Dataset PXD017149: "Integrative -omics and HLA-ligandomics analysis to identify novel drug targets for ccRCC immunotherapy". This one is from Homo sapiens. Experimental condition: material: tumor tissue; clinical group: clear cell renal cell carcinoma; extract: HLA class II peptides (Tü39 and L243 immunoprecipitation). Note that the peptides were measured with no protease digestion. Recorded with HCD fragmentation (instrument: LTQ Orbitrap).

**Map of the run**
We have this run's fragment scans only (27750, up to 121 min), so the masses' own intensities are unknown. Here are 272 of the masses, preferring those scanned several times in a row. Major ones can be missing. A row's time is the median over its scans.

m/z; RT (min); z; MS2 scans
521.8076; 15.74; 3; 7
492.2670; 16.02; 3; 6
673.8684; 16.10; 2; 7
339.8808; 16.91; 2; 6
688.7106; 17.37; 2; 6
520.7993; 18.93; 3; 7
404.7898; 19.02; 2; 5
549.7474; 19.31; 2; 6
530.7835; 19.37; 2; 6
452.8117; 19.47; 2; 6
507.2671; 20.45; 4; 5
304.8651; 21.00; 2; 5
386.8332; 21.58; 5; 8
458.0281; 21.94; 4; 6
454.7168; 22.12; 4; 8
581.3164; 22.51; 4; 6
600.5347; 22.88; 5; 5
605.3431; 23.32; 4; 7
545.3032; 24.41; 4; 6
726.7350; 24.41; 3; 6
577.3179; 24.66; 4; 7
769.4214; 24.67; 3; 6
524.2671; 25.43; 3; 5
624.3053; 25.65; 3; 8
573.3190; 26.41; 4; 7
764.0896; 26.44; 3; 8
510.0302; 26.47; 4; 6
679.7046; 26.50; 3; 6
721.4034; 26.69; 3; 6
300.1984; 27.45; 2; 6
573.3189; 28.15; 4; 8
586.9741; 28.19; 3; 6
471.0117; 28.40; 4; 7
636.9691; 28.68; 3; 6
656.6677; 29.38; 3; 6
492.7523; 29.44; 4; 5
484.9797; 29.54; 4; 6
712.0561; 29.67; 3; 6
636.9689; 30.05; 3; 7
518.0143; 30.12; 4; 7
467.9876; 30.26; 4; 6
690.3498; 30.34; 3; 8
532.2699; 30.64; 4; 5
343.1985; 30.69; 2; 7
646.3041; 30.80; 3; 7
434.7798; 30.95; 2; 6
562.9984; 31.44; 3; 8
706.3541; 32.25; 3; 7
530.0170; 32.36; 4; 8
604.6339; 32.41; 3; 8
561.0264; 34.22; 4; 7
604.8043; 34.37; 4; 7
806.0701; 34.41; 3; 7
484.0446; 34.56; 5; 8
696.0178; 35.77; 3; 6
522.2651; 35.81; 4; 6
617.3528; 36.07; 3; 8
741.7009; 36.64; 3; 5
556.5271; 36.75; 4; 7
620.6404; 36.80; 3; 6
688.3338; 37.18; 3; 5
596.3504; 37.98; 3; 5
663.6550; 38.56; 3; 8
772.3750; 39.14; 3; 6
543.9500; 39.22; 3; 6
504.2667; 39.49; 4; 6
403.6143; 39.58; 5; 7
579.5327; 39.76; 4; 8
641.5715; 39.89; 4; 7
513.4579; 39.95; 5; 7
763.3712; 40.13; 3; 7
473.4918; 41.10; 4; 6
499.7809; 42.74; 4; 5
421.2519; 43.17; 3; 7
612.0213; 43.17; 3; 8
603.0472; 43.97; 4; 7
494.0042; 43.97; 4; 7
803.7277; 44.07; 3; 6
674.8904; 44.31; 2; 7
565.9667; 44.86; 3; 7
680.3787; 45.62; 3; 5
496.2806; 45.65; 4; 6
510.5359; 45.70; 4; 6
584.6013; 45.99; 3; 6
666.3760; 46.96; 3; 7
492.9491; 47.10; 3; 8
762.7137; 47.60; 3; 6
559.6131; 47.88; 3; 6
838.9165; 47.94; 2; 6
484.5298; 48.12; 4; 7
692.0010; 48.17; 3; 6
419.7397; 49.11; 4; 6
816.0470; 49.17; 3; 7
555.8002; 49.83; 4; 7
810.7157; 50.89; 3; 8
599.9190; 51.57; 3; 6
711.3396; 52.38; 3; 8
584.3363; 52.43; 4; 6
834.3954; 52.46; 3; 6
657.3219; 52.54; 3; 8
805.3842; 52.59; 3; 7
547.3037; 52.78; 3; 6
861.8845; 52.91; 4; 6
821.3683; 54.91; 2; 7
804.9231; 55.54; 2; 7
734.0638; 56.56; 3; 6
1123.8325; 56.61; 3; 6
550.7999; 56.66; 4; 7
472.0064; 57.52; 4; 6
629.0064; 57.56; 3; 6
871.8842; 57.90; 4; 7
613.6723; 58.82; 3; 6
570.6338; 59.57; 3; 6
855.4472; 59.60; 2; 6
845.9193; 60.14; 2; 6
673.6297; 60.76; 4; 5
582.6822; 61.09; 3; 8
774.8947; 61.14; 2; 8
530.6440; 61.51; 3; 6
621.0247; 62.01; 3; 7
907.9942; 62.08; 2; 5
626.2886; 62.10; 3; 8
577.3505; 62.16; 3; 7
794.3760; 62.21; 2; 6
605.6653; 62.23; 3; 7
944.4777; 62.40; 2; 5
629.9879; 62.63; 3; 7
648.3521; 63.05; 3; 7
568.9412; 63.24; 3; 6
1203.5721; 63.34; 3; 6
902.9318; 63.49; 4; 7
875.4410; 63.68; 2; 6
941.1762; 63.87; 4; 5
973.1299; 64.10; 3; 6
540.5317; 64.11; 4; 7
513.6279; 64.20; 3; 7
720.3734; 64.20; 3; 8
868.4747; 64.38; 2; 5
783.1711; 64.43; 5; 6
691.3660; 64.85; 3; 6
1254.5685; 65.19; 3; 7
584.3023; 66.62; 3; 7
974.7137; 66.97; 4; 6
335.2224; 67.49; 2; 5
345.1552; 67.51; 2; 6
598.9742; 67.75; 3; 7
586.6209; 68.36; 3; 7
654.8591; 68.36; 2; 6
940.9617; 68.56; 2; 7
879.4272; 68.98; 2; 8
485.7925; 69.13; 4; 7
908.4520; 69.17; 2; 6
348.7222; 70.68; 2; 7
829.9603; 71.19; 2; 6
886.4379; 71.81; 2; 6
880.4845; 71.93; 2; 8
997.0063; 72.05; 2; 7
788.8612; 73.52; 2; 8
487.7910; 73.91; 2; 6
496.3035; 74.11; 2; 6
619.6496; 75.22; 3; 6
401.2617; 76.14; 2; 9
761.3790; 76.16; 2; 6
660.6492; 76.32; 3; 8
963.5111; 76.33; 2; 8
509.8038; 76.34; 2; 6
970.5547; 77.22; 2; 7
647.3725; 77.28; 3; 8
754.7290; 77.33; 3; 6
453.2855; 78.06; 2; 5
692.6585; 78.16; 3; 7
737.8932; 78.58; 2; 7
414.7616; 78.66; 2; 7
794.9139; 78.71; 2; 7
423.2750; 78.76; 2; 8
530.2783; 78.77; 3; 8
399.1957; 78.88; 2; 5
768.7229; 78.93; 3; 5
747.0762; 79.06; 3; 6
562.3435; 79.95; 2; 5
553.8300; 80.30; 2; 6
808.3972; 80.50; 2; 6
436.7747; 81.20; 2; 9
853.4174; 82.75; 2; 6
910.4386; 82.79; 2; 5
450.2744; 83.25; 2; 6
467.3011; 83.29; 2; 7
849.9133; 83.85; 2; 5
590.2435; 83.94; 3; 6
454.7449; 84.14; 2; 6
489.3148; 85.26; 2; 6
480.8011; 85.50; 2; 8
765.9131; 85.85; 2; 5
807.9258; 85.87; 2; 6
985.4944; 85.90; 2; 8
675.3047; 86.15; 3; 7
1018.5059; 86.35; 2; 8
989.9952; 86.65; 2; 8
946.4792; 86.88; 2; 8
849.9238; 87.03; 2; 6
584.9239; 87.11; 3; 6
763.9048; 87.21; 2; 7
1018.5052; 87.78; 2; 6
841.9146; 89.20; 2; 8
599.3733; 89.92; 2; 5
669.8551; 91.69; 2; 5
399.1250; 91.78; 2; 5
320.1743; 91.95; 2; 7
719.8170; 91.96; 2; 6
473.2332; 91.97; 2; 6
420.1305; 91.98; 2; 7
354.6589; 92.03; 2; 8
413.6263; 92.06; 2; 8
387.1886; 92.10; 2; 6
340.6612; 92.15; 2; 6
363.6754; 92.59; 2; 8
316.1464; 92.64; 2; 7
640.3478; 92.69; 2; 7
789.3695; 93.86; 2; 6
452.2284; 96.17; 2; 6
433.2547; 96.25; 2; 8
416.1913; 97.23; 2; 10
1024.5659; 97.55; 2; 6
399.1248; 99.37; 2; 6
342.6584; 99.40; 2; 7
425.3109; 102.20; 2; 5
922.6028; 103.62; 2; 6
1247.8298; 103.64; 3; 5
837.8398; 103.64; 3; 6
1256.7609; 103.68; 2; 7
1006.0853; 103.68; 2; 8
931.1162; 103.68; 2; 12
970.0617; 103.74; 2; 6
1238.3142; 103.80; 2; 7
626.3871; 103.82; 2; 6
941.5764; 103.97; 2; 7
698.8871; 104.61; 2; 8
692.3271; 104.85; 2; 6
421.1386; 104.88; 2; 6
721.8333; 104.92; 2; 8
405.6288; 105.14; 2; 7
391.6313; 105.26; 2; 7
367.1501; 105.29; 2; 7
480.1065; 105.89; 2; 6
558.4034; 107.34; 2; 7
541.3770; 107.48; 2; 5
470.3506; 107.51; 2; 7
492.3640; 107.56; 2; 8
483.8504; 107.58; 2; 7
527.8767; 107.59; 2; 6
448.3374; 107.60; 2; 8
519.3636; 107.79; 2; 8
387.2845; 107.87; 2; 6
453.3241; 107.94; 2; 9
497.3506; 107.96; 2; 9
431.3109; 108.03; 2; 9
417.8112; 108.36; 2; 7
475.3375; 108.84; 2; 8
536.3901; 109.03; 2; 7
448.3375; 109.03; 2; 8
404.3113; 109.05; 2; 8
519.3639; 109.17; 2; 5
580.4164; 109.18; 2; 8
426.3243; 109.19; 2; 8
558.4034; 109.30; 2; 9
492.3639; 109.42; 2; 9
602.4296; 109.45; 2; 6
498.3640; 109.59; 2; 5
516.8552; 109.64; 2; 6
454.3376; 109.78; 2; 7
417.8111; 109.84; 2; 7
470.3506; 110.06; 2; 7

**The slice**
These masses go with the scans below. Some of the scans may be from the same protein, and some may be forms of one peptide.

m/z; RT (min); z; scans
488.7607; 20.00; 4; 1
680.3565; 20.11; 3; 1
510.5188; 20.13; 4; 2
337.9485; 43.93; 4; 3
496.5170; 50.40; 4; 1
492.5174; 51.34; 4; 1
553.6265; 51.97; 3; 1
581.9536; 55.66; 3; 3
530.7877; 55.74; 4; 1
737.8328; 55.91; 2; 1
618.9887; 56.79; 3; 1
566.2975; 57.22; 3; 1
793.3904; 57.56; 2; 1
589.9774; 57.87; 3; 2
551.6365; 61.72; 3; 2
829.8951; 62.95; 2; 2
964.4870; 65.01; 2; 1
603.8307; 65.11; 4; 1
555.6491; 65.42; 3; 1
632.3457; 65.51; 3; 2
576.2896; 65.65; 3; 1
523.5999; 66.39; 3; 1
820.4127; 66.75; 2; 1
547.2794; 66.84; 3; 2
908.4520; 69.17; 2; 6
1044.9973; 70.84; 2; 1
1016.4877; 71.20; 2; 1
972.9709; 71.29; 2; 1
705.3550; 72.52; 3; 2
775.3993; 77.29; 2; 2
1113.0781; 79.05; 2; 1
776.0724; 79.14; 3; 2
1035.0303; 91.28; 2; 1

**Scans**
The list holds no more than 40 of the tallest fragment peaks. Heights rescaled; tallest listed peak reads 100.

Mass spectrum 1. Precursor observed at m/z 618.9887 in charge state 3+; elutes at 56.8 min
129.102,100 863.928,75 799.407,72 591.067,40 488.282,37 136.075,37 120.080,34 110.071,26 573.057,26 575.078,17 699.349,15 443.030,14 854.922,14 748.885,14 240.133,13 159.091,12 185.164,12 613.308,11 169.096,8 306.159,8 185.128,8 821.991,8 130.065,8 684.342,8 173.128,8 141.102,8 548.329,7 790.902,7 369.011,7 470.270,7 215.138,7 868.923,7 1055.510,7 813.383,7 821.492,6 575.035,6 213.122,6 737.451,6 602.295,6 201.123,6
Annotation:
684.342 → y6
813.383 → y7
1055.510 → y9
699.349 → y11++
748.885 → y12++
799.407 → y13++
863.928 → y14++
790.902 → y13-NH3++
854.922 → y14-H2O++
240.133 → b2-H2O
613.308 → p-NH3+++
120.080 → immonium F
159.091 → immonium W
Hits:
* KETVWRLEEFGRFAS	0.99

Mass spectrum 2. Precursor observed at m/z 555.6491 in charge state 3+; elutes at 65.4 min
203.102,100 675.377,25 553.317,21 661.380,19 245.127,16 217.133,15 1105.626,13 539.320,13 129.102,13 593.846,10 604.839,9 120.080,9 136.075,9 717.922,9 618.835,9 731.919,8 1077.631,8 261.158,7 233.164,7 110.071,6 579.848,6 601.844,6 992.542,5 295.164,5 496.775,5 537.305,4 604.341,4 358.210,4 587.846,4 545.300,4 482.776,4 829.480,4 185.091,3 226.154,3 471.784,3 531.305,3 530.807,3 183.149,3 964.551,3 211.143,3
Annotation:
203.102 → y2
261.158 → b2
829.480 → b6
992.542 → b7
496.775 → b7++
1105.626 → b8
553.317 → b8++
601.844 → b9++
675.377 → b10++
731.919 → b11++
185.091 → y2-H2O
233.164 → a2
964.551 → a7
1077.631 → a8
183.149 → LP-CO internal
211.143 → LP internal
217.133 → PF-CO internal
245.127 → PF internal
358.210 → LPF internal
110.071 → immonium H
120.080 → immonium F
136.075 → immonium Y
Hits:
* LFRKFHYLPFLPS	0.99

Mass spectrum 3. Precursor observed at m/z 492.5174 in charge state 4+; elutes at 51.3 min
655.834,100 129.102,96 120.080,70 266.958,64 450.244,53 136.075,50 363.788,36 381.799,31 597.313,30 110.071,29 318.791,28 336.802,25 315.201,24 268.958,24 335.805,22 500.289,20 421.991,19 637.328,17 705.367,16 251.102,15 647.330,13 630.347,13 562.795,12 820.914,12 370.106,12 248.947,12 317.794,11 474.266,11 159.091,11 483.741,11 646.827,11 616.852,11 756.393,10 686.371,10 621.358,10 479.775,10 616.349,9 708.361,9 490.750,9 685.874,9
Annotation:
450.244 → y4
597.313 → y5
562.795 → y9++
655.834 → y10++
705.367 → y11++
500.289 → b8++
621.358 → b10++
685.874 → b11++
646.827 → y10-H2O++
120.080 → immonium F
159.091 → immonium W
647.330 → y10-H2O++ isotope
686.371 → b11++ isotope
Hits:
* AKKETVWRLEEFGRFA	0.90

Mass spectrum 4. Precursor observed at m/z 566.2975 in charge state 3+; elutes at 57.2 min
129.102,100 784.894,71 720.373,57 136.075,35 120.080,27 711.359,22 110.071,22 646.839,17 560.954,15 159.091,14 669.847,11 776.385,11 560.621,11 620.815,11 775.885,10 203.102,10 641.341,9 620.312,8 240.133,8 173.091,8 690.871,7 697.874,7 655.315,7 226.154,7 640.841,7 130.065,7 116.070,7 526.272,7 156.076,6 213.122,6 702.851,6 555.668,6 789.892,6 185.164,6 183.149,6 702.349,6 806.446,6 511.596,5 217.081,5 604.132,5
Relative to scan 1, this peptide measures about 158.07 Da lighter. Moved by the same mass, divided by the ion's charge: scan 1's y6 to 526.272 (y4 here), y7 to 655.315 (y5 here), y11++ to 620.312 (y9++ here), y12++ to 669.847 (y10++ here), y13++ to 720.373 (y11++ here).
Annotation:
526.272 → y4
655.315 → y5
620.312 → y9++
669.847 → y10++
720.373 → y11++
784.894 → y12++
711.359 → y11-H2O++
775.885 → y12-H2O++
776.385 → y12-NH3++
240.133 → b2-H2O
560.621 → p-NH3+++
120.080 → immonium F
159.091 → immonium W
560.954 → p-NH3+++ isotope
620.815 → y9++ isotope
Hits:
* KETVWRLEEFGRF	0.99

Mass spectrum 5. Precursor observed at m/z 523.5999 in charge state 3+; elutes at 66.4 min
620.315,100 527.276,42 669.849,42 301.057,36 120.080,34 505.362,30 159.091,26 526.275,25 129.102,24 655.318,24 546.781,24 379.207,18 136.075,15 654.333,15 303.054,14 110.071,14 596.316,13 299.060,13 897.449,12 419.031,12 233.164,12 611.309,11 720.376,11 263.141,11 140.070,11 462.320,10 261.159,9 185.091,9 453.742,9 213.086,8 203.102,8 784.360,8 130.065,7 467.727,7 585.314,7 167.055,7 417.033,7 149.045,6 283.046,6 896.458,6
Against scan 4, the neutral mass is about 128.09 Da lighter. The peaks in common include scan 4's y4, y5, y9++, y10++ and y11++.
Annotation:
379.207 → y3
526.275 → y4
655.318 → y5
784.360 → y6
897.449 → y7
527.276 → y8++
620.315 → y9++
669.849 → y10++
720.376 → y11++
611.309 → y9-H2O++
213.086 → b2-H2O
654.333 → b5-H2O
896.458 → b7-H2O
203.102 → a2
585.314 → WRLE internal
120.080 → immonium F
159.091 → immonium W
Hits:
* ETVWRLEEFGRF	0.99

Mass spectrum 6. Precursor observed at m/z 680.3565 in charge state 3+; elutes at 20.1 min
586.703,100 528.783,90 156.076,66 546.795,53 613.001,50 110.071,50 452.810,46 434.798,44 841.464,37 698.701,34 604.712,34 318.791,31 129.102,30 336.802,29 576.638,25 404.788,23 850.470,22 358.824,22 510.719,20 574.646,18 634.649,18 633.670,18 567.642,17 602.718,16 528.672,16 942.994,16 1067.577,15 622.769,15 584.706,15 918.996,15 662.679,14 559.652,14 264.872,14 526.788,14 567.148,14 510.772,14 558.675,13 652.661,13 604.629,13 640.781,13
Annotation:
156.076 → y1
918.996 → y15++
613.001 → y15+++
110.071 → immonium H
Hits:
* SDPETRVKIQDAHRLHH	0.60
* anything else	0.40

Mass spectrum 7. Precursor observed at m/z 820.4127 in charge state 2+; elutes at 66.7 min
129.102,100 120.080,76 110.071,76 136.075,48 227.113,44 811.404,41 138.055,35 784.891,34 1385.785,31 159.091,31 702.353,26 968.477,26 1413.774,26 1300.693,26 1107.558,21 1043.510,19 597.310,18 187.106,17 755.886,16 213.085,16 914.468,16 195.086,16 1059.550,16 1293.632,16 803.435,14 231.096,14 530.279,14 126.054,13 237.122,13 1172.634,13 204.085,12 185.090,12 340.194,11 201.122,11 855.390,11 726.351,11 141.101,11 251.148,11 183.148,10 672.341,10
Against scan 5, the neutral mass is about 71.03 Da heavier. Shifted by that mass, divided by the ion's charge: that scan's y4 to 597.310 (y5 here), y5 to 726.351 (y6 here), y6 to 855.390 (y7 here), y7 to 968.477 (y8 here), y11++ to 755.886 (y12++ here).
Annotation:
237.122 → y2
597.310 → y5
726.351 → y6
855.390 → y7
968.477 → y8
755.886 → y12++
231.096 → b2
672.341 → b5
914.468 → b7
1043.510 → b8
702.353 → b11++
1107.558 → y9-NH3
1293.632 → y10-NH3
213.085 → b2-H2O
811.404 → p-H2O++
120.080 → immonium F
159.091 → immonium W
Hits:
* ETVWRLEEFGRFA	0.99

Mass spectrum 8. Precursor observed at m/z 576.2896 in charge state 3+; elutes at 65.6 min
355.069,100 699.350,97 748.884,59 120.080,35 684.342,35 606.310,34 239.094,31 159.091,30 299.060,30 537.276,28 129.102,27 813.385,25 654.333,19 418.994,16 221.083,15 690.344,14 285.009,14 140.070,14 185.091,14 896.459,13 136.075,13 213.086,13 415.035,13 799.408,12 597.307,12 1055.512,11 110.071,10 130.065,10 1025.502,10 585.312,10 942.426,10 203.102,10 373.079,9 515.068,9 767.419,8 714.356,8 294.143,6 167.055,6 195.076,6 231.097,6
Relative to scan 7, the neutral mass is about 87.04 Da heavier. Recurring here: that scan's b2. Shifted by that mass, divided by the ion's charge: scan 7's y5 to 684.342 (y6 here), y6 to 813.385 (y7 here), y7 to 942.426 (y8 here), y8 to 1055.512 (y9 here), y12++ to 799.408 (y13++ here).
Annotation:
537.276 → y5
684.342 → y6
813.385 → y7
942.426 → y8
1055.512 → y9
606.310 → y10++
699.350 → y11++
748.884 → y12++
799.408 → y13++
231.097 → b2
597.307 → y10-H2O++
690.344 → y11-H2O++
213.086 → b2-H2O
654.333 → b5-H2O
767.419 → b6-H2O
896.459 → b7-H2O
1025.502 → b8-H2O
203.102 → a2
585.312 → WRLE internal
120.080 → immonium F
159.091 → immonium W
Hits:
* ETVWRLEEFGRFAS	0.99

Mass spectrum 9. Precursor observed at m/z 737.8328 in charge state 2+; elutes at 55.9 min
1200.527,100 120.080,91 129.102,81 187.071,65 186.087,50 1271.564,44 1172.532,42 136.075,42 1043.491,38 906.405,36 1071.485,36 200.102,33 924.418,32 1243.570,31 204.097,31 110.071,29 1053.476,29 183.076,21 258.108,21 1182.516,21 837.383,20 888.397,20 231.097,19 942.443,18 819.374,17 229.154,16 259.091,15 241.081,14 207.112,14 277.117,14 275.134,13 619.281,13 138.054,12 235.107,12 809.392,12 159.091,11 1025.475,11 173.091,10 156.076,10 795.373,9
Annotation:
204.097 → y2
275.134 → y3
259.091 → b2
619.281 → b5
837.383 → b7
924.418 → b8
1071.485 → b9
1200.527 → b10
1271.564 → b11
186.087 → y2-H2O
187.071 → y2-NH3
258.108 → y3-NH3
241.081 → b2-H2O
819.374 → b7-H2O
906.405 → b8-H2O
1053.476 → b9-H2O
1182.516 → b10-H2O
231.097 → a2
809.392 → a7
1043.491 → a9
1172.532 → a10
1243.570 → a11
200.102 → AQ internal
207.112 → SF-CO internal
235.107 → SF internal
277.117 → EF internal
120.080 → immonium F
Hits:
* EEFGRFASFEAQG	0.99

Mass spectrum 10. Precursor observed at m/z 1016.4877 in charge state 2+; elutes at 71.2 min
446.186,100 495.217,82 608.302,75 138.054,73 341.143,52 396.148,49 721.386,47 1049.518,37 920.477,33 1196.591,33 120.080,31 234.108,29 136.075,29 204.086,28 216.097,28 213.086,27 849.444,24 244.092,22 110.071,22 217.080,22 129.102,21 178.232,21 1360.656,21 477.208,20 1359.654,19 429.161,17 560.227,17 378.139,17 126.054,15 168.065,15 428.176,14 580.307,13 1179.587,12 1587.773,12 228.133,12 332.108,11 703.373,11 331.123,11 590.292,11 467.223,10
Annotation:
234.108 → y2
446.186 → y4
560.227 → y5
396.148 → b3
495.217 → b4
608.302 → b5
721.386 → b6
849.444 → b7
920.477 → b8
1049.518 → b9
1196.591 → b10
1359.654 → b11
216.097 → y2-H2O
217.080 → y2-NH3
331.123 → y3-H2O
332.108 → y3-NH3
428.176 → y4-H2O
429.161 → y4-NH3
378.139 → b3-H2O
477.208 → b4-H2O
590.292 → b5-H2O
703.373 → b6-H2O
467.223 → a4
580.307 → a5
213.086 → PD internal
228.133 → LN internal
244.092 → DQ internal
341.143 → PDQ internal
110.071 → immonium H
120.080 → immonium F
136.075 → immonium Y
1360.656 → b11 isotope
Hits:
* EEHVIIQAEFYLNPDQS	0.99

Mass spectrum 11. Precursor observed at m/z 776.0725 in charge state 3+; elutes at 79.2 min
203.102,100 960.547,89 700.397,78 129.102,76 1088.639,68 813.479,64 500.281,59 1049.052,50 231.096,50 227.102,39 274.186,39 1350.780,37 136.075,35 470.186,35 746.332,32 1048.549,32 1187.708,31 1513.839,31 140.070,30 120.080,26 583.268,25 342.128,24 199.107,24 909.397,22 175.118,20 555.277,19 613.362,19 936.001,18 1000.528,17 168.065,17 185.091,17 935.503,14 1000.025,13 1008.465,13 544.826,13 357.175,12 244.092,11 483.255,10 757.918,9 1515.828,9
Annotation:
175.118 → y1
274.186 → y2
500.281 → y4
613.362 → y5
700.397 → y6
813.479 → y7
960.547 → y8
1088.639 → y9
544.826 → y9++
1187.708 → y10
1350.780 → y11
1513.839 → y12
935.503 → y15++
1000.025 → y16++
1048.549 → y17++
231.096 → b2
483.255 → y4-NH3
203.102 → a2
199.107 → EP-CO internal
227.102 → EP internal
244.092 → DQ internal
342.128 → PED internal
357.175 → DQL internal
470.186 → PEDQ internal
583.268 → PEDQL internal
746.332 → PEDQLY internal
120.080 → immonium F
136.075 → immonium Y
936.001 → y15++ isotope
1000.528 → y16++ isotope
1049.052 → y17++ isotope
Hits:
* TEPEDQLYYVKFLSLPEVR	0.99

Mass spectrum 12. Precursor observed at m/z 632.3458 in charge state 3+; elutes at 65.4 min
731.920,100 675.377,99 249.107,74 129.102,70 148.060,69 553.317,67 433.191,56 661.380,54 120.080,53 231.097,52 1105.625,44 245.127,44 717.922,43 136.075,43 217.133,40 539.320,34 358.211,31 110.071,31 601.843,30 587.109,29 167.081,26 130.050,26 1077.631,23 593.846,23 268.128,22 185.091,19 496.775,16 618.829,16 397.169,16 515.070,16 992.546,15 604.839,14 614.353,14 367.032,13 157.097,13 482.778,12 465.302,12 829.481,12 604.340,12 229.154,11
Relative to scan 2, the neutral mass is about 230.09 Da heavier. Shared peaks include that scan's b6, b7, b7++, b8, b8++, b9++, b10++ and b11++. Shifted by that mass: scan 2's y2 to 433.191 (y4 here).
Annotation:
148.060 → y1
249.107 → y2
433.191 → y4
829.481 → b6
992.546 → b7
496.775 → b7++
1105.625 → b8
553.317 → b8++
601.843 → b9++
675.377 → b10++
731.920 → b11++
130.050 → y1-H2O
231.097 → y2-H2O
1077.631 → a8
157.097 → PS-CO internal
167.081 → PS-H2O internal
185.091 → PS internal
217.133 → PF-CO internal
245.127 → PF internal
358.211 → LPF internal
110.071 → immonium H
120.080 → immonium F
136.075 → immonium Y
Hits:
* LFRKFHYLPFLPSTE	0.99

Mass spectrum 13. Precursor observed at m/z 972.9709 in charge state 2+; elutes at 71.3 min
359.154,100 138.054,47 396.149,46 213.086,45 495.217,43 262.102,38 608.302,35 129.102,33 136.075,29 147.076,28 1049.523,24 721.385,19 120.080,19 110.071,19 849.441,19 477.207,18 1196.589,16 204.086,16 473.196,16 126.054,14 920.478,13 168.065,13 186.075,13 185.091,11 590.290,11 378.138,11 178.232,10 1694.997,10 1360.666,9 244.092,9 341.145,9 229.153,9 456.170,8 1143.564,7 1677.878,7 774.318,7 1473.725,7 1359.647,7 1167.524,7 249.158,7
Compared with scan 10, this peptide measures about 87.03 Da lighter. Recurring here: that scan's b4, b5, b6, b7, b8, b9, b10 and b11. Moved by the same mass: scan 10's y2 to 147.076 (y1 here), y4 to 359.154 (y3 here), y5 to 473.196 (y4 here).
Annotation:
147.076 → y1
262.102 → y2
359.154 → y3
473.196 → y4
396.149 → b3
495.217 → b4
608.302 → b5
721.385 → b6
849.441 → b7
920.478 → b8
1049.523 → b9
1196.589 → b10
1359.647 → b11
244.092 → y2-H2O
341.145 → y3-H2O
456.170 → y4-NH3
378.138 → b3-H2O
477.207 → b4-H2O
590.290 → b5-H2O
185.091 → PD-CO internal
213.086 → PD internal
110.071 → immonium H
120.080 → immonium F
136.075 → immonium Y
Hits:
* EEHVIIQAEFYLNPDQ	0.99

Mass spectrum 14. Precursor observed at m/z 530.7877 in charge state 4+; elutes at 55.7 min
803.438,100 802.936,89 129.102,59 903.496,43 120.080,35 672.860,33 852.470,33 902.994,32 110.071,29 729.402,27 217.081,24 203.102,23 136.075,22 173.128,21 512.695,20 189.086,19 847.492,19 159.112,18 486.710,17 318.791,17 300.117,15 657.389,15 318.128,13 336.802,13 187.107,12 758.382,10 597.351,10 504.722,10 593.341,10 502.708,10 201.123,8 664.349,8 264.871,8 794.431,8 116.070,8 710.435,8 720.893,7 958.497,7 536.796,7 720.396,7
Annotation:
597.351 → y4
710.435 → y5
847.492 → y6
672.860 → y10++
729.402 → y11++
802.936 → y12++
852.470 → y13++
902.994 → y14++
187.107 → b2
664.349 → y10-NH3++
720.396 → y11-H2O++
720.893 → y11-NH3++
794.431 → y12-NH3++
159.112 → a2
173.128 → TV-CO internal
189.086 → SE-CO internal
201.123 → TV internal
217.081 → SE internal
300.117 → SET-H2O internal
318.128 → SET internal
110.071 → immonium H
120.080 → immonium F
803.438 → y12++ isotope
903.496 → y14++ isotope
Hits:
* VSETVFLPREDHLFRKF	0.99

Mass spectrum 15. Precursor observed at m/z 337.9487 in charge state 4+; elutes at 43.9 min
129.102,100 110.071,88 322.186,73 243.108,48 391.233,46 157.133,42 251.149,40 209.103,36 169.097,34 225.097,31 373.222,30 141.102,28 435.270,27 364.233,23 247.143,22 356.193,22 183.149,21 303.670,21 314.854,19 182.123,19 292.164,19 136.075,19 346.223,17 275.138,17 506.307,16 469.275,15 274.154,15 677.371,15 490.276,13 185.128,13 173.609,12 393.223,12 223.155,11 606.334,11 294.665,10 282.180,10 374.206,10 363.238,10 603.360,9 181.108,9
Annotation:
243.108 → y2
356.193 → y3
469.275 → y4
606.334 → y5
303.670 → y5++
677.371 → y6
292.164 → b2
391.233 → b3
225.097 → y2-H2O
294.665 → y5-H2O++
274.154 → b2-H2O
275.138 → b2-NH3
373.222 → b3-H2O
374.206 → b3-NH3
363.238 → a3
141.102 → PA-CO internal
157.133 → AI-CO internal
169.097 → PA internal
181.108 → AH-CO internal
185.128 → AI internal
209.103 → AH internal
223.155 → HL-CO internal
251.149 → HL internal
282.180 → PAI internal
322.186 → IAH internal
364.233 → HLI internal
393.223 → AIAH internal
435.270 → IAHL internal
490.276 → PAIAH internal
603.360 → PAIAHL internal
110.071 → immonium H
136.075 → immonium Y
Hits:
* KYVPAIAHLIHS	0.99

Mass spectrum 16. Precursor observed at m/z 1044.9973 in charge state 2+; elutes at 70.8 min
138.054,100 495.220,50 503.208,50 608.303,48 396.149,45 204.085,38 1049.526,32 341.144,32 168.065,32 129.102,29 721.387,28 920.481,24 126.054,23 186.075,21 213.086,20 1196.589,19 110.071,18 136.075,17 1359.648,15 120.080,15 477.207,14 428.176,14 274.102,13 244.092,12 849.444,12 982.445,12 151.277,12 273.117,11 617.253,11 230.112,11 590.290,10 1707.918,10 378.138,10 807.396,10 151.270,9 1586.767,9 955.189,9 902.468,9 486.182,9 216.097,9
Against scan 10, this peptide measures about 57.02 Da heavier. Recurring here: that scan's b4, b5, b6, b7, b8, b9, b10 and b11. Moved by the same mass: scan 10's y4 to 503.208 (y5 here), y5 to 617.253 (y6 here).
Annotation:
503.208 → y5
617.253 → y6
396.149 → b3
495.220 → b4
608.303 → b5
721.387 → b6
849.444 → b7
920.481 → b8
1049.526 → b9
1196.589 → b10
1359.648 → b11
1586.767 → b13
273.117 → y3-H2O
274.102 → y3-NH3
486.182 → y5-NH3
378.138 → b3-H2O
477.207 → b4-H2O
590.290 → b5-H2O
902.468 → b8-H2O
213.086 → PD internal
216.097 → QS internal
244.092 → DQ internal
341.144 → PDQ internal
428.176 → PDQS internal
110.071 → immonium H
120.080 → immonium F
136.075 → immonium Y
Hits:
* EEHVIIQAEFYLNPDQSG	0.99

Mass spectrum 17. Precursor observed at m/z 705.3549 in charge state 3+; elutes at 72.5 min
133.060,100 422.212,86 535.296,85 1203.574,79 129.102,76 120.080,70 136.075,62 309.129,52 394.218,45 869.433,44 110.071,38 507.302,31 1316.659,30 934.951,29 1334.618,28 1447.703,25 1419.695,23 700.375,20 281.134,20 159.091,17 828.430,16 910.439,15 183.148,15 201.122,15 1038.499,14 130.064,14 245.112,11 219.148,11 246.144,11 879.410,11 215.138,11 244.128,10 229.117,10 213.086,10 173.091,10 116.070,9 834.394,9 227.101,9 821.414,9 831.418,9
Annotation:
133.060 → y1
246.144 → y2
309.129 → b4
422.212 → b5
535.296 → b6
910.439 → b9
1038.499 → b10
869.433 → b16++
934.951 → b17++
229.117 → y2-NH3
281.134 → a4
394.218 → a5
507.302 → a6
700.375 → PLRAFD internal
110.071 → immonium H
120.080 → immonium F
136.075 → immonium Y
Hits:
* GGGHILPYDQPLRAFDMIN	0.90

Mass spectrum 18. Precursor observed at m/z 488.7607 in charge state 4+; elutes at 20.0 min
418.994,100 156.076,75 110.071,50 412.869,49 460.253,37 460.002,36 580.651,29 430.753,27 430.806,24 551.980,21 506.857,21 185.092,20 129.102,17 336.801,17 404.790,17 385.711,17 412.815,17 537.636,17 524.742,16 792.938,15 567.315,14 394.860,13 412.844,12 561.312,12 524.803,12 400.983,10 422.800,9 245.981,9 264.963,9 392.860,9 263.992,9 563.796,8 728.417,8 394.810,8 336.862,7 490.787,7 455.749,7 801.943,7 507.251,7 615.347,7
Annotation:
156.076 → y1
385.711 → y6++
507.251 → y8++
563.796 → y9++
537.636 → y13+++
580.651 → y14+++
460.002 → y15++++
185.092 → a2
110.071 → immonium H
460.253 → y15++++ isotope
Hits:
* DPETRVKIQDAHRLHH	0.90

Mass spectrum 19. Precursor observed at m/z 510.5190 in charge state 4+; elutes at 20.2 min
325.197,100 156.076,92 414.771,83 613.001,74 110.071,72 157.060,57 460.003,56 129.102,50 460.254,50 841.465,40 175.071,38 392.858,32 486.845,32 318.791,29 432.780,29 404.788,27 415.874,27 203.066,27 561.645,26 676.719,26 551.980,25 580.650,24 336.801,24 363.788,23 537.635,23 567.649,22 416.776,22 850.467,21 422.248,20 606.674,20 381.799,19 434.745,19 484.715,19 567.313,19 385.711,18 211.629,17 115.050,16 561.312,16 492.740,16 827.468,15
Relative to scan 18, the neutral mass is about 87.03 Da heavier. The peaks in common include that scan's y1, y6++, y13+++, y14+++ and y15++++.
Annotation:
156.076 → y1
385.711 → y6++
537.635 → y13+++
580.650 → y14+++
613.001 → y15+++
460.003 → y15++++
203.066 → b2
175.071 → a2
110.071 → immonium H
460.254 → y15++++ isotope
Hits:
* SDPETRVKIQDAHRLHH	0.90

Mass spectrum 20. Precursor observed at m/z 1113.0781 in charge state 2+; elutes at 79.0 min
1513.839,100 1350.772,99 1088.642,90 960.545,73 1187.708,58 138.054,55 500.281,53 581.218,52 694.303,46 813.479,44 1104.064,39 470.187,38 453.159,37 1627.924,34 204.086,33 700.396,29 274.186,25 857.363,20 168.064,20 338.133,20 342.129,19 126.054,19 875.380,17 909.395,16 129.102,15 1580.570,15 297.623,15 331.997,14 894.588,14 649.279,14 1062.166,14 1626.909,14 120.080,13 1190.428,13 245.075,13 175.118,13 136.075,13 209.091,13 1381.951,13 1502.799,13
Compared with scan 11, the neutral mass is about 101.05 Da lighter. Recurring here: scan 11's y4, y6, y7, y8, y9, y10, y11 and y12.
Annotation:
175.118 → y1
274.186 → y2
500.281 → y4
700.396 → y6
813.479 → y7
960.545 → y8
1088.642 → y9
1187.708 → y10
1350.772 → y11
1513.839 → y12
1626.909 → y13
875.380 → b7
209.091 → b2-H2O
338.133 → b3-H2O
453.159 → b4-H2O
581.218 → b5-H2O
694.303 → b6-H2O
857.363 → b7-H2O
1104.064 → p-H2O++
245.075 → ED internal
342.129 → PED internal
470.187 → PEDQ internal
120.080 → immonium F
136.075 → immonium Y
Hits:
* EPEDQLYYVKFLSLPEVR	0.99

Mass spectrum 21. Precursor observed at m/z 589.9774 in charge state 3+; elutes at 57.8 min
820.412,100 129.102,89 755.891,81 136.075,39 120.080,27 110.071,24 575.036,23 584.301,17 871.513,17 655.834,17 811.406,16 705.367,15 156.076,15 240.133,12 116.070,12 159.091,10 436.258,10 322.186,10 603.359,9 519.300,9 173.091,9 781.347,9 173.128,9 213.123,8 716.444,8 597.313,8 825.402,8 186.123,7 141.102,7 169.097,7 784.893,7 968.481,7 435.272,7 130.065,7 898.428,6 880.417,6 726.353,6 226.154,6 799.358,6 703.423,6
Relative to scan 4, the neutral mass is about 71.04 Da heavier. Shifted by that mass, divided by the ion's charge: scan 4's y4 to 597.313 (y5 here), y5 to 726.353 (y6 here), y9++ to 655.834 (y10++ here), y10++ to 705.367 (y11++ here), y11++ to 755.891 (y12++ here).
Annotation:
597.313 → y5
726.353 → y6
968.481 → y8
655.834 → y10++
705.367 → y11++
755.891 → y12++
820.412 → y13++
811.406 → y13-H2O++
240.133 → b2-H2O
584.301 → p-NH3+++
120.080 → immonium F
159.091 → immonium W
Hits:
* KETVWRLEEFGRFA	0.99

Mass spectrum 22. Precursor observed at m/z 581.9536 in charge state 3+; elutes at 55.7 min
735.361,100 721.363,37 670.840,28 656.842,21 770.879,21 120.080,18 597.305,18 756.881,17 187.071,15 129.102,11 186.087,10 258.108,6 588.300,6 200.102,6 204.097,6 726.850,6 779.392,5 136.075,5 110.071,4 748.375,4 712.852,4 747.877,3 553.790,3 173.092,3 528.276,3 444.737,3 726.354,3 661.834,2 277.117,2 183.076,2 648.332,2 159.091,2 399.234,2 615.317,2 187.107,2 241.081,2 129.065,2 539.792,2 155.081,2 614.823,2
Annotation:
204.097 → y2
399.234 → b3
528.276 → b4
444.737 → b7++
553.790 → b9++
597.305 → b10++
670.840 → b11++
735.361 → b12++
770.879 → b13++
186.087 → y2-H2O
187.071 → y2-NH3
258.108 → y3-NH3
588.300 → b10-H2O++
661.834 → b11-H2O++
726.354 → b12-H2O++
726.850 → b12-NH3++
200.102 → AQ internal
277.117 → EF internal
120.080 → immonium F
Hits:
* RLEEFGRFASFEAQG	0.99

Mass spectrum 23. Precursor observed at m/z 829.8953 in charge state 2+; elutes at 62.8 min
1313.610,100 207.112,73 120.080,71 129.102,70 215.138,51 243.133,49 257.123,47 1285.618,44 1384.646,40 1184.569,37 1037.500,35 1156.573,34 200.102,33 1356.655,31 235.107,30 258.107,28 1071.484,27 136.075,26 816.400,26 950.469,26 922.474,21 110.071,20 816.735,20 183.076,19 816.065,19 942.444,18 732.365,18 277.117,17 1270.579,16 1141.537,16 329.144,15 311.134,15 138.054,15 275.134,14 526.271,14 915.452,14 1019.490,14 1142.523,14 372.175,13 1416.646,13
Annotation:
275.134 → y3
1416.646 → y13
243.133 → b2
372.175 → b3
732.365 → b6
950.469 → b8
1037.500 → b9
1184.569 → b10
1313.610 → b11
1384.646 → b12
257.123 → y3-H2O
258.107 → y3-NH3
329.144 → y4-NH3
1270.579 → y12-NH3
1019.490 → b9-H2O
215.138 → a2
922.474 → a8
1156.573 → a10
1285.618 → a11
1356.655 → a12
200.102 → AQ internal
207.112 → SF-CO internal
235.107 → SF internal
277.117 → EF internal
120.080 → immonium F
Hits:
* LEEFGRFASFEAQGA	0.99

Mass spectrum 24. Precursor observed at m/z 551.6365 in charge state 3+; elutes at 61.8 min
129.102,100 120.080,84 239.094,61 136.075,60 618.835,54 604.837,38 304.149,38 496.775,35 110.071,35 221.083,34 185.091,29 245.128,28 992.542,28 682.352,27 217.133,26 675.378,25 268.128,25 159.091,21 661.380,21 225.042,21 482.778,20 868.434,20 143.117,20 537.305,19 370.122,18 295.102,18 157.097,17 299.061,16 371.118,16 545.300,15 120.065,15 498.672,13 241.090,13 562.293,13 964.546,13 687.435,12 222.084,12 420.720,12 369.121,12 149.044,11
Annotation:
120.065 → y1
304.149 → y3
992.542 → b7
496.775 → b7++
545.300 → b8++
618.835 → b9++
675.378 → b10++
964.546 → a7
110.071 → immonium H
120.080 → immonium F
136.075 → immonium Y
Hits:
* FRKFHYLPFLPST	0.90

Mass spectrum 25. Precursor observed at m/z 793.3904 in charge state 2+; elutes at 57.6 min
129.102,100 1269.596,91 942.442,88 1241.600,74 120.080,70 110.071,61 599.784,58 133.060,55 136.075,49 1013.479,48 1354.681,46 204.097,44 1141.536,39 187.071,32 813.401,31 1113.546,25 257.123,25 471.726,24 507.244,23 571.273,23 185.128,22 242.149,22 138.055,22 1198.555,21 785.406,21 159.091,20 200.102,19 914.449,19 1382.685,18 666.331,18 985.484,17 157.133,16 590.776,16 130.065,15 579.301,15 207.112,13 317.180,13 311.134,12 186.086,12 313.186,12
Annotation:
133.060 → y1
204.097 → y2
317.180 → y3
579.301 → b5
666.331 → b6
813.401 → b7
942.442 → b8
471.726 → b8++
1013.479 → b9
507.244 → b9++
1141.536 → b10
571.273 → b10++
1198.555 → b11
599.784 → b11++
1269.596 → b12
1382.685 → b13
186.086 → y2-H2O
187.071 → y2-NH3
590.776 → b11-H2O++
785.406 → a7
914.449 → a8
985.484 → a9
1113.546 → a10
1241.600 → a12
1354.681 → a13
157.133 → AL-CO internal
185.128 → AL internal
200.102 → AQ internal
242.149 → GAL internal
257.123 → AQG internal
313.186 → GALA internal
120.080 → immonium F
Hits:
* FGRFASFEAQGALAN	0.99

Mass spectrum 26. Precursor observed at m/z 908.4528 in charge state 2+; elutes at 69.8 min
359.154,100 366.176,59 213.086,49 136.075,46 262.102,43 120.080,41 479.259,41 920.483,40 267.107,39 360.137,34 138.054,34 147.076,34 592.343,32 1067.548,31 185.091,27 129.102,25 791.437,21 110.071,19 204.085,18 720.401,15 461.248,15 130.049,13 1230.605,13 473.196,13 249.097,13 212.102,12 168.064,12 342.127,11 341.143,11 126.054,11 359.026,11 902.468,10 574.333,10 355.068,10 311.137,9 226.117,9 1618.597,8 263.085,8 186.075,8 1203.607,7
Relative to scan 13, this peptide measures about 129.04 Da lighter. Recurring here: scan 13's y1, y2, y3 and y4. Moved by the same mass: scan 13's b3 to 267.107 (b2 here), b4 to 366.176 (b3 here), b5 to 479.259 (b4 here), b6 to 592.343 (b5 here), b7 to 720.401 (b6 here).
Annotation:
147.076 → y1
262.102 → y2
359.154 → y3
473.196 → y4
267.107 → b2
366.176 → b3
479.259 → b4
592.343 → b5
720.401 → b6
791.437 → b7
920.483 → b8
1067.548 → b9
1230.605 → b10
130.049 → y1-NH3
341.143 → y3-H2O
342.127 → y3-NH3
249.097 → b2-H2O
461.248 → b4-H2O
574.333 → b5-H2O
902.468 → b8-H2O
185.091 → PD-CO internal
212.102 → NP internal
213.086 → PD internal
311.137 → FY internal
110.071 → immonium H
120.080 → immonium F
136.075 → immonium Y
Hits:
* EHVIIQAEFYLNPDQ	0.99

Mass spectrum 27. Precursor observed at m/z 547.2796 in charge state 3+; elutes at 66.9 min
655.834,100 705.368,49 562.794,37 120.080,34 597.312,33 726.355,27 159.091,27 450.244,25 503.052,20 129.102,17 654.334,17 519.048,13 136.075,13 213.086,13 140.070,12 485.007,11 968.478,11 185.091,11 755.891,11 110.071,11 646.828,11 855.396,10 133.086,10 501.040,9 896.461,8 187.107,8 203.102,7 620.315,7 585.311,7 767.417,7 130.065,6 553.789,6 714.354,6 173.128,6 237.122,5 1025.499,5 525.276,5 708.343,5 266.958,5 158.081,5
The same neutral mass as scan 7, in a different charge state and at about the same time. Recurring here: scan 7's y2, y5, y6, y7, y8 and y12++.
Annotation:
237.122 → y2
450.244 → y4
597.312 → y5
726.355 → y6
855.396 → y7
968.478 → y8
562.794 → y9++
655.834 → y10++
705.368 → y11++
755.891 → y12++
708.343 → y6-H2O
553.789 → y9-H2O++
646.828 → y10-H2O++
213.086 → b2-H2O
654.334 → b5-H2O
767.417 → b6-H2O
896.461 → b7-H2O
1025.499 → b8-H2O
203.102 → a2
585.311 → WRLE internal
120.080 → immonium F
159.091 → immonium W
Hits:
* ETVWRLEEFGRFA	0.99

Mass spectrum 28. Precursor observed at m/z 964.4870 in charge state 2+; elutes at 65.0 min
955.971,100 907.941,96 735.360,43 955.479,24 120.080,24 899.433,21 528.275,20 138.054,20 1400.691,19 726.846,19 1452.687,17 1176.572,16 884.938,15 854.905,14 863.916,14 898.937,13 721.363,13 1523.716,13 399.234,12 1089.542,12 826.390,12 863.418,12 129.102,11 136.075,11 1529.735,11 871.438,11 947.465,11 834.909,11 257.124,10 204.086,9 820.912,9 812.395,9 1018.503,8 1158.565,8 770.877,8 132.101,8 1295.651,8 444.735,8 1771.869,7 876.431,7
Against scan 22, the neutral mass is about 184.12 Da heavier. Shared peaks include scan 22's b3, b4 and b13++.
Annotation:
132.101 → y1
735.360 → y7
1400.691 → y13
1529.735 → y14
1771.869 → y16
399.234 → b3
528.275 → b4
770.877 → b13++
834.909 → b14++
863.418 → b15++
898.937 → b16++
871.438 → b7-NH3
1018.503 → b8-NH3
1089.542 → b9-NH3
1176.572 → b10-NH3
1452.687 → b12-NH3
726.846 → b12-NH3++
1523.716 → b13-NH3
826.390 → b14-NH3++
854.905 → b15-NH3++
955.479 → p-H2O++
955.971 → p-NH3++
257.124 → AQG internal
120.080 → immonium F
863.916 → b15++ isotope
899.433 → b16++ isotope
Hits:
* RLEEFGRFASFEAQGAL	0.99

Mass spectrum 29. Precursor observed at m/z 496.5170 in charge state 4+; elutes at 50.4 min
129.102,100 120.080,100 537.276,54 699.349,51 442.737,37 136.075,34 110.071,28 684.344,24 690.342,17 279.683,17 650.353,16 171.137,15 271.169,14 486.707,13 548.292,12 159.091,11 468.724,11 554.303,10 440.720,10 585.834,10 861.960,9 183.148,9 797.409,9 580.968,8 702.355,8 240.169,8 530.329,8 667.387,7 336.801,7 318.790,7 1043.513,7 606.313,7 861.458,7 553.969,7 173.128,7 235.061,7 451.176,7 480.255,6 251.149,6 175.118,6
Compared with scan 8, the neutral mass is about 256.19 Da heavier. Shared peaks include scan 8's y5, y6, y10++ and y11++.
Annotation:
480.255 → y4
537.276 → y5
684.344 → y6
606.313 → y10++
699.349 → y11++
129.102 → b2++
585.834 → b9++
650.353 → b10++
553.969 → b13+++
690.342 → y11-H2O++
240.169 → b2-NH3
120.080 → immonium F
159.091 → immonium W
554.303 → b13+++ isotope
Hits:
* KKETVWRLEEFGRFAS	0.99

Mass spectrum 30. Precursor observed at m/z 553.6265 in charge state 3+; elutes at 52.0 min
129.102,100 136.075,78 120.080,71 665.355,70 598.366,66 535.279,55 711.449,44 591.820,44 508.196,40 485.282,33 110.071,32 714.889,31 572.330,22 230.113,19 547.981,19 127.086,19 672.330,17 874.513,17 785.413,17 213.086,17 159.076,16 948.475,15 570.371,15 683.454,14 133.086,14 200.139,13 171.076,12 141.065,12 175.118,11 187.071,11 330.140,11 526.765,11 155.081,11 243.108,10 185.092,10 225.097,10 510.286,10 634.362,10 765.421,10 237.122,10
Annotation:
175.118 → y1
572.330 → y4
535.279 → y8++
591.820 → y9++
665.355 → y10++
714.889 → y11++
526.765 → y8-NH3++
213.086 → b2-H2O
110.071 → immonium H
120.080 → immonium F
Hits:
* ETVFLPREDHLFR	0.99

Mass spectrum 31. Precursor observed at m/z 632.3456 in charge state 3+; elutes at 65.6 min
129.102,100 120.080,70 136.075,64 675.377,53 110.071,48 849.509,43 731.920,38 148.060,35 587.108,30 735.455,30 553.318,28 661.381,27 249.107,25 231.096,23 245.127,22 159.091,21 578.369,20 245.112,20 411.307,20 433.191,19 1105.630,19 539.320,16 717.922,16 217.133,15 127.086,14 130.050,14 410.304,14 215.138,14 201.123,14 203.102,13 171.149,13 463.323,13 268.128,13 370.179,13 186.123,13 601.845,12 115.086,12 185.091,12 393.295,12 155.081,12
The same precursor as scan 12 and at about the same time. Recurring here: that scan's b8, b8++, b9++, b10++, b11++, y1, y2 and y4.
Annotation:
148.060 → y1
249.107 → y2
433.191 → y4
1105.630 → b8
553.318 → b8++
601.845 → b9++
675.377 → b10++
731.920 → b11++
130.050 → y1-H2O
231.096 → y2-H2O
185.091 → PS internal
217.133 → PF-CO internal
245.127 → PF internal
110.071 → immonium H
120.080 → immonium F
136.075 → immonium Y
Hits:
* LFRKFHYLPFLPSTE	0.90

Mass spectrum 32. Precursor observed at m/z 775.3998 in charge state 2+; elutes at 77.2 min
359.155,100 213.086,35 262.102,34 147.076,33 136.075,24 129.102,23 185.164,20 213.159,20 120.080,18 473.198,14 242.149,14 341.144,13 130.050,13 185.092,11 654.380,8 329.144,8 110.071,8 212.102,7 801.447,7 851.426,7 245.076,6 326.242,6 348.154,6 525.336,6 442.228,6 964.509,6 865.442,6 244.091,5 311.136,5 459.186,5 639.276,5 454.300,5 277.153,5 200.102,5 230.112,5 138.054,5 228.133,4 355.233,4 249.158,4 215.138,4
Relative to scan 26, the neutral mass is about 266.11 Da lighter. The peaks in common include scan 26's y1, y2, y3 and y4. Shifted by that mass: that scan's b4 to 213.159 (b2 here), b5 to 326.242 (b3 here), b6 to 454.300 (b4 here), b7 to 525.336 (b5 here), b8 to 654.380 (b6 here).
Annotation:
147.076 → y1
262.102 → y2
359.155 → y3
473.198 → y4
213.159 → b2
326.242 → b3
454.300 → b4
525.336 → b5
654.380 → b6
801.447 → b7
964.509 → b8
130.050 → y1-NH3
244.091 → y2-H2O
245.076 → y2-NH3
341.144 → y3-H2O
185.164 → a2
185.092 → PD-CO internal
200.102 → QA internal
212.102 → NP internal
213.086 → PD internal
228.133 → LN internal
242.149 → IQ internal
249.158 → YL-CO internal
277.153 → YL internal
311.136 → FY internal
329.144 → QAE internal
348.154 → AEF internal
355.233 → IIQ internal
442.228 → IQAE internal
120.080 → immonium F
136.075 → immonium Y
Hits:
* VIIQAEFYLNPDQ	0.99

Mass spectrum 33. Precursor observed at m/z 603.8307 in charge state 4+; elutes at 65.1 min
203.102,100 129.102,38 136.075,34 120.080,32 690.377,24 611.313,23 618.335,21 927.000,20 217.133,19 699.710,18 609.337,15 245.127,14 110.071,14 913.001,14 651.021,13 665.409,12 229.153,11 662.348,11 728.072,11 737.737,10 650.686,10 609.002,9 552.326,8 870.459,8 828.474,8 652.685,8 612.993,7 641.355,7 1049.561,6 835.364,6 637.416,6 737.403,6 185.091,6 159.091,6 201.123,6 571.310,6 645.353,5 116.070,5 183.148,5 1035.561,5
Against scan 2, this peptide measures about 747.37 Da heavier. Recurring here: that scan's y2. Shifted by that mass, divided by the ion's charge: that scan's b7++ to 870.459 (b13++ here), b8++ to 927.000 (b14++ here).
Annotation:
203.102 → y2
611.313 → b5
870.459 → b13++
927.000 → b14++
618.335 → b14+++
650.686 → b15+++
699.710 → b16+++
737.403 → b17+++
185.091 → y2-H2O
183.148 → a2
217.133 → PF-CO internal
245.127 → PF internal
110.071 → immonium H
120.080 → immonium F
136.075 → immonium Y
651.021 → b15+++ isotope
737.737 → b17+++ isotope
Hits:
* LPREDHLFRKFHYLPFLPS	0.90

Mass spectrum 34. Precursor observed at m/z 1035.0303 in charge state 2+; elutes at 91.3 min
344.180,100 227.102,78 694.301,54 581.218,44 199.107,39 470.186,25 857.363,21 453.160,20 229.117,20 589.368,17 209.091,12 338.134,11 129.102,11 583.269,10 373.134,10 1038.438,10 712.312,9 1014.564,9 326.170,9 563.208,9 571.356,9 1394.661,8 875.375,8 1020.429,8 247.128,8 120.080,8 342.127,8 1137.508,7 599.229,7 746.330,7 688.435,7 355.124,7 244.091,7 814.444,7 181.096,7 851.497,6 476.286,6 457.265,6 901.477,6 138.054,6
Annotation:
247.128 → y2
344.180 → y3
457.265 → y4
227.102 → b2
599.229 → b5
712.312 → b6
875.375 → b7
1038.438 → b8
1137.508 → b9
229.117 → y2-H2O
326.170 → y3-H2O
209.091 → b2-H2O
338.134 → b3-H2O
453.160 → b4-H2O
581.218 → b5-H2O
694.301 → b6-H2O
857.363 → b7-H2O
1020.429 → b8-H2O
1394.661 → b11-H2O
199.107 → a2
244.091 → DQ internal
342.127 → PED internal
355.124 → EDQ-H2O internal
373.134 → EDQ internal
470.186 → PEDQ internal
476.286 → KFLS internal
583.269 → PEDQL internal
746.330 → PEDQLY internal
120.080 → immonium F
Hits:
* EPEDQLYYVKFLSLPEV	0.99

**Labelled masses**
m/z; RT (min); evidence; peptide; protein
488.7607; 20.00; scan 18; DPETRVKIQDAHRLHH; WDR1
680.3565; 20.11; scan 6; SDPETRVKIQDAHRLHH (uncertain); WDR1, if the peptide is right
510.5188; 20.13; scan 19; SDPETRVKIQDAHRLHH; WDR1
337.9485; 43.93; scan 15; KYVPAIAHLIHS; CPVL
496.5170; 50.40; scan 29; KKETVWRLEEFGRFAS; HLA-DRA
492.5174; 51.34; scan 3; AKKETVWRLEEFGRFA; HLA-DRA
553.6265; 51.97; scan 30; ETVFLPREDHLFR; HLA-DRA
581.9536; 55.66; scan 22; RLEEFGRFASFEAQG; HLA-DRA
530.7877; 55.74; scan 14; VSETVFLPREDHLFRKF; HLA-DRA
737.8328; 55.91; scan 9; EEFGRFASFEAQG; HLA-DRA
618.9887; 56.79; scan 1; KETVWRLEEFGRFAS; HLA-DRA
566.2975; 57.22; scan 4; KETVWRLEEFGRF; HLA-DRA
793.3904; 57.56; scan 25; FGRFASFEAQGALAN; HLA-DRA
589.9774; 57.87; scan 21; KETVWRLEEFGRFA; HLA-DRA
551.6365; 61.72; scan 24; FRKFHYLPFLPST; HLA-DRA
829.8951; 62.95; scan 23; LEEFGRFASFEAQGA; HLA-DRA
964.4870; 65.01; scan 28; RLEEFGRFASFEAQGAL; HLA-DRA
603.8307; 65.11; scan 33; LPREDHLFRKFHYLPFLPS; HLA-DRA
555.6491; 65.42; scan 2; LFRKFHYLPFLPS; HLA-DRA
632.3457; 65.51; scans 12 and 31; LFRKFHYLPFLPSTE; HLA-DRA
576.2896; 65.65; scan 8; ETVWRLEEFGRFAS; HLA-DRA
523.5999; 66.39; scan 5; ETVWRLEEFGRF; HLA-DRA
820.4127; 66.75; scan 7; ETVWRLEEFGRFA; HLA-DRA
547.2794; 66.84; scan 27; ETVWRLEEFGRFA; HLA-DRA
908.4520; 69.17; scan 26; EHVIIQAEFYLNPDQ; HLA-DRA
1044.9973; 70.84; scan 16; EEHVIIQAEFYLNPDQSG; HLA-DRA
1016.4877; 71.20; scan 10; EEHVIIQAEFYLNPDQS; HLA-DRA
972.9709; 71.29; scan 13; EEHVIIQAEFYLNPDQ; HLA-DRA
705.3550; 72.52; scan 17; GGGHILPYDQPLRAFDMIN; CPVL
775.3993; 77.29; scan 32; VIIQAEFYLNPDQ; HLA-DRA
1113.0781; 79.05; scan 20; EPEDQLYYVKFLSLPEVR; CPVL
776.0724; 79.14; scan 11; TEPEDQLYYVKFLSLPEVR; CPVL
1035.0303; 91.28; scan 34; EPEDQLYYVKFLSLPEV; CPVL

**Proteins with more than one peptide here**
- Scans 1, 2, 3, 4, 5, 7, 8, 9, 10, 12, 13, 14, 16, 21, 22, 23, 24, 25, 26, 27, 28, 29, 30, 31, 32 and 33: 24 peptides of HLA class II histocompatibility antigen, DR alpha chain (HLA-DRA, P01903). These scans cover residues 28-45, 62-87 and 157-183 of its 254 residues.
- Scans 11, 15, 17, 20 and 34: 5 peptides of Probable serine carboxypeptidase CPVL (CPVL, Q9H3G5). These scans cover residues 208-219, 321-339 and 445-463 of its 476 residues.
- Scans 18 and 19: 2 peptides of WD repeat-containing protein 1 (WDR1, O75083). These scans cover residues 562-578 of its 606 residues. Scan 6 may belong here too.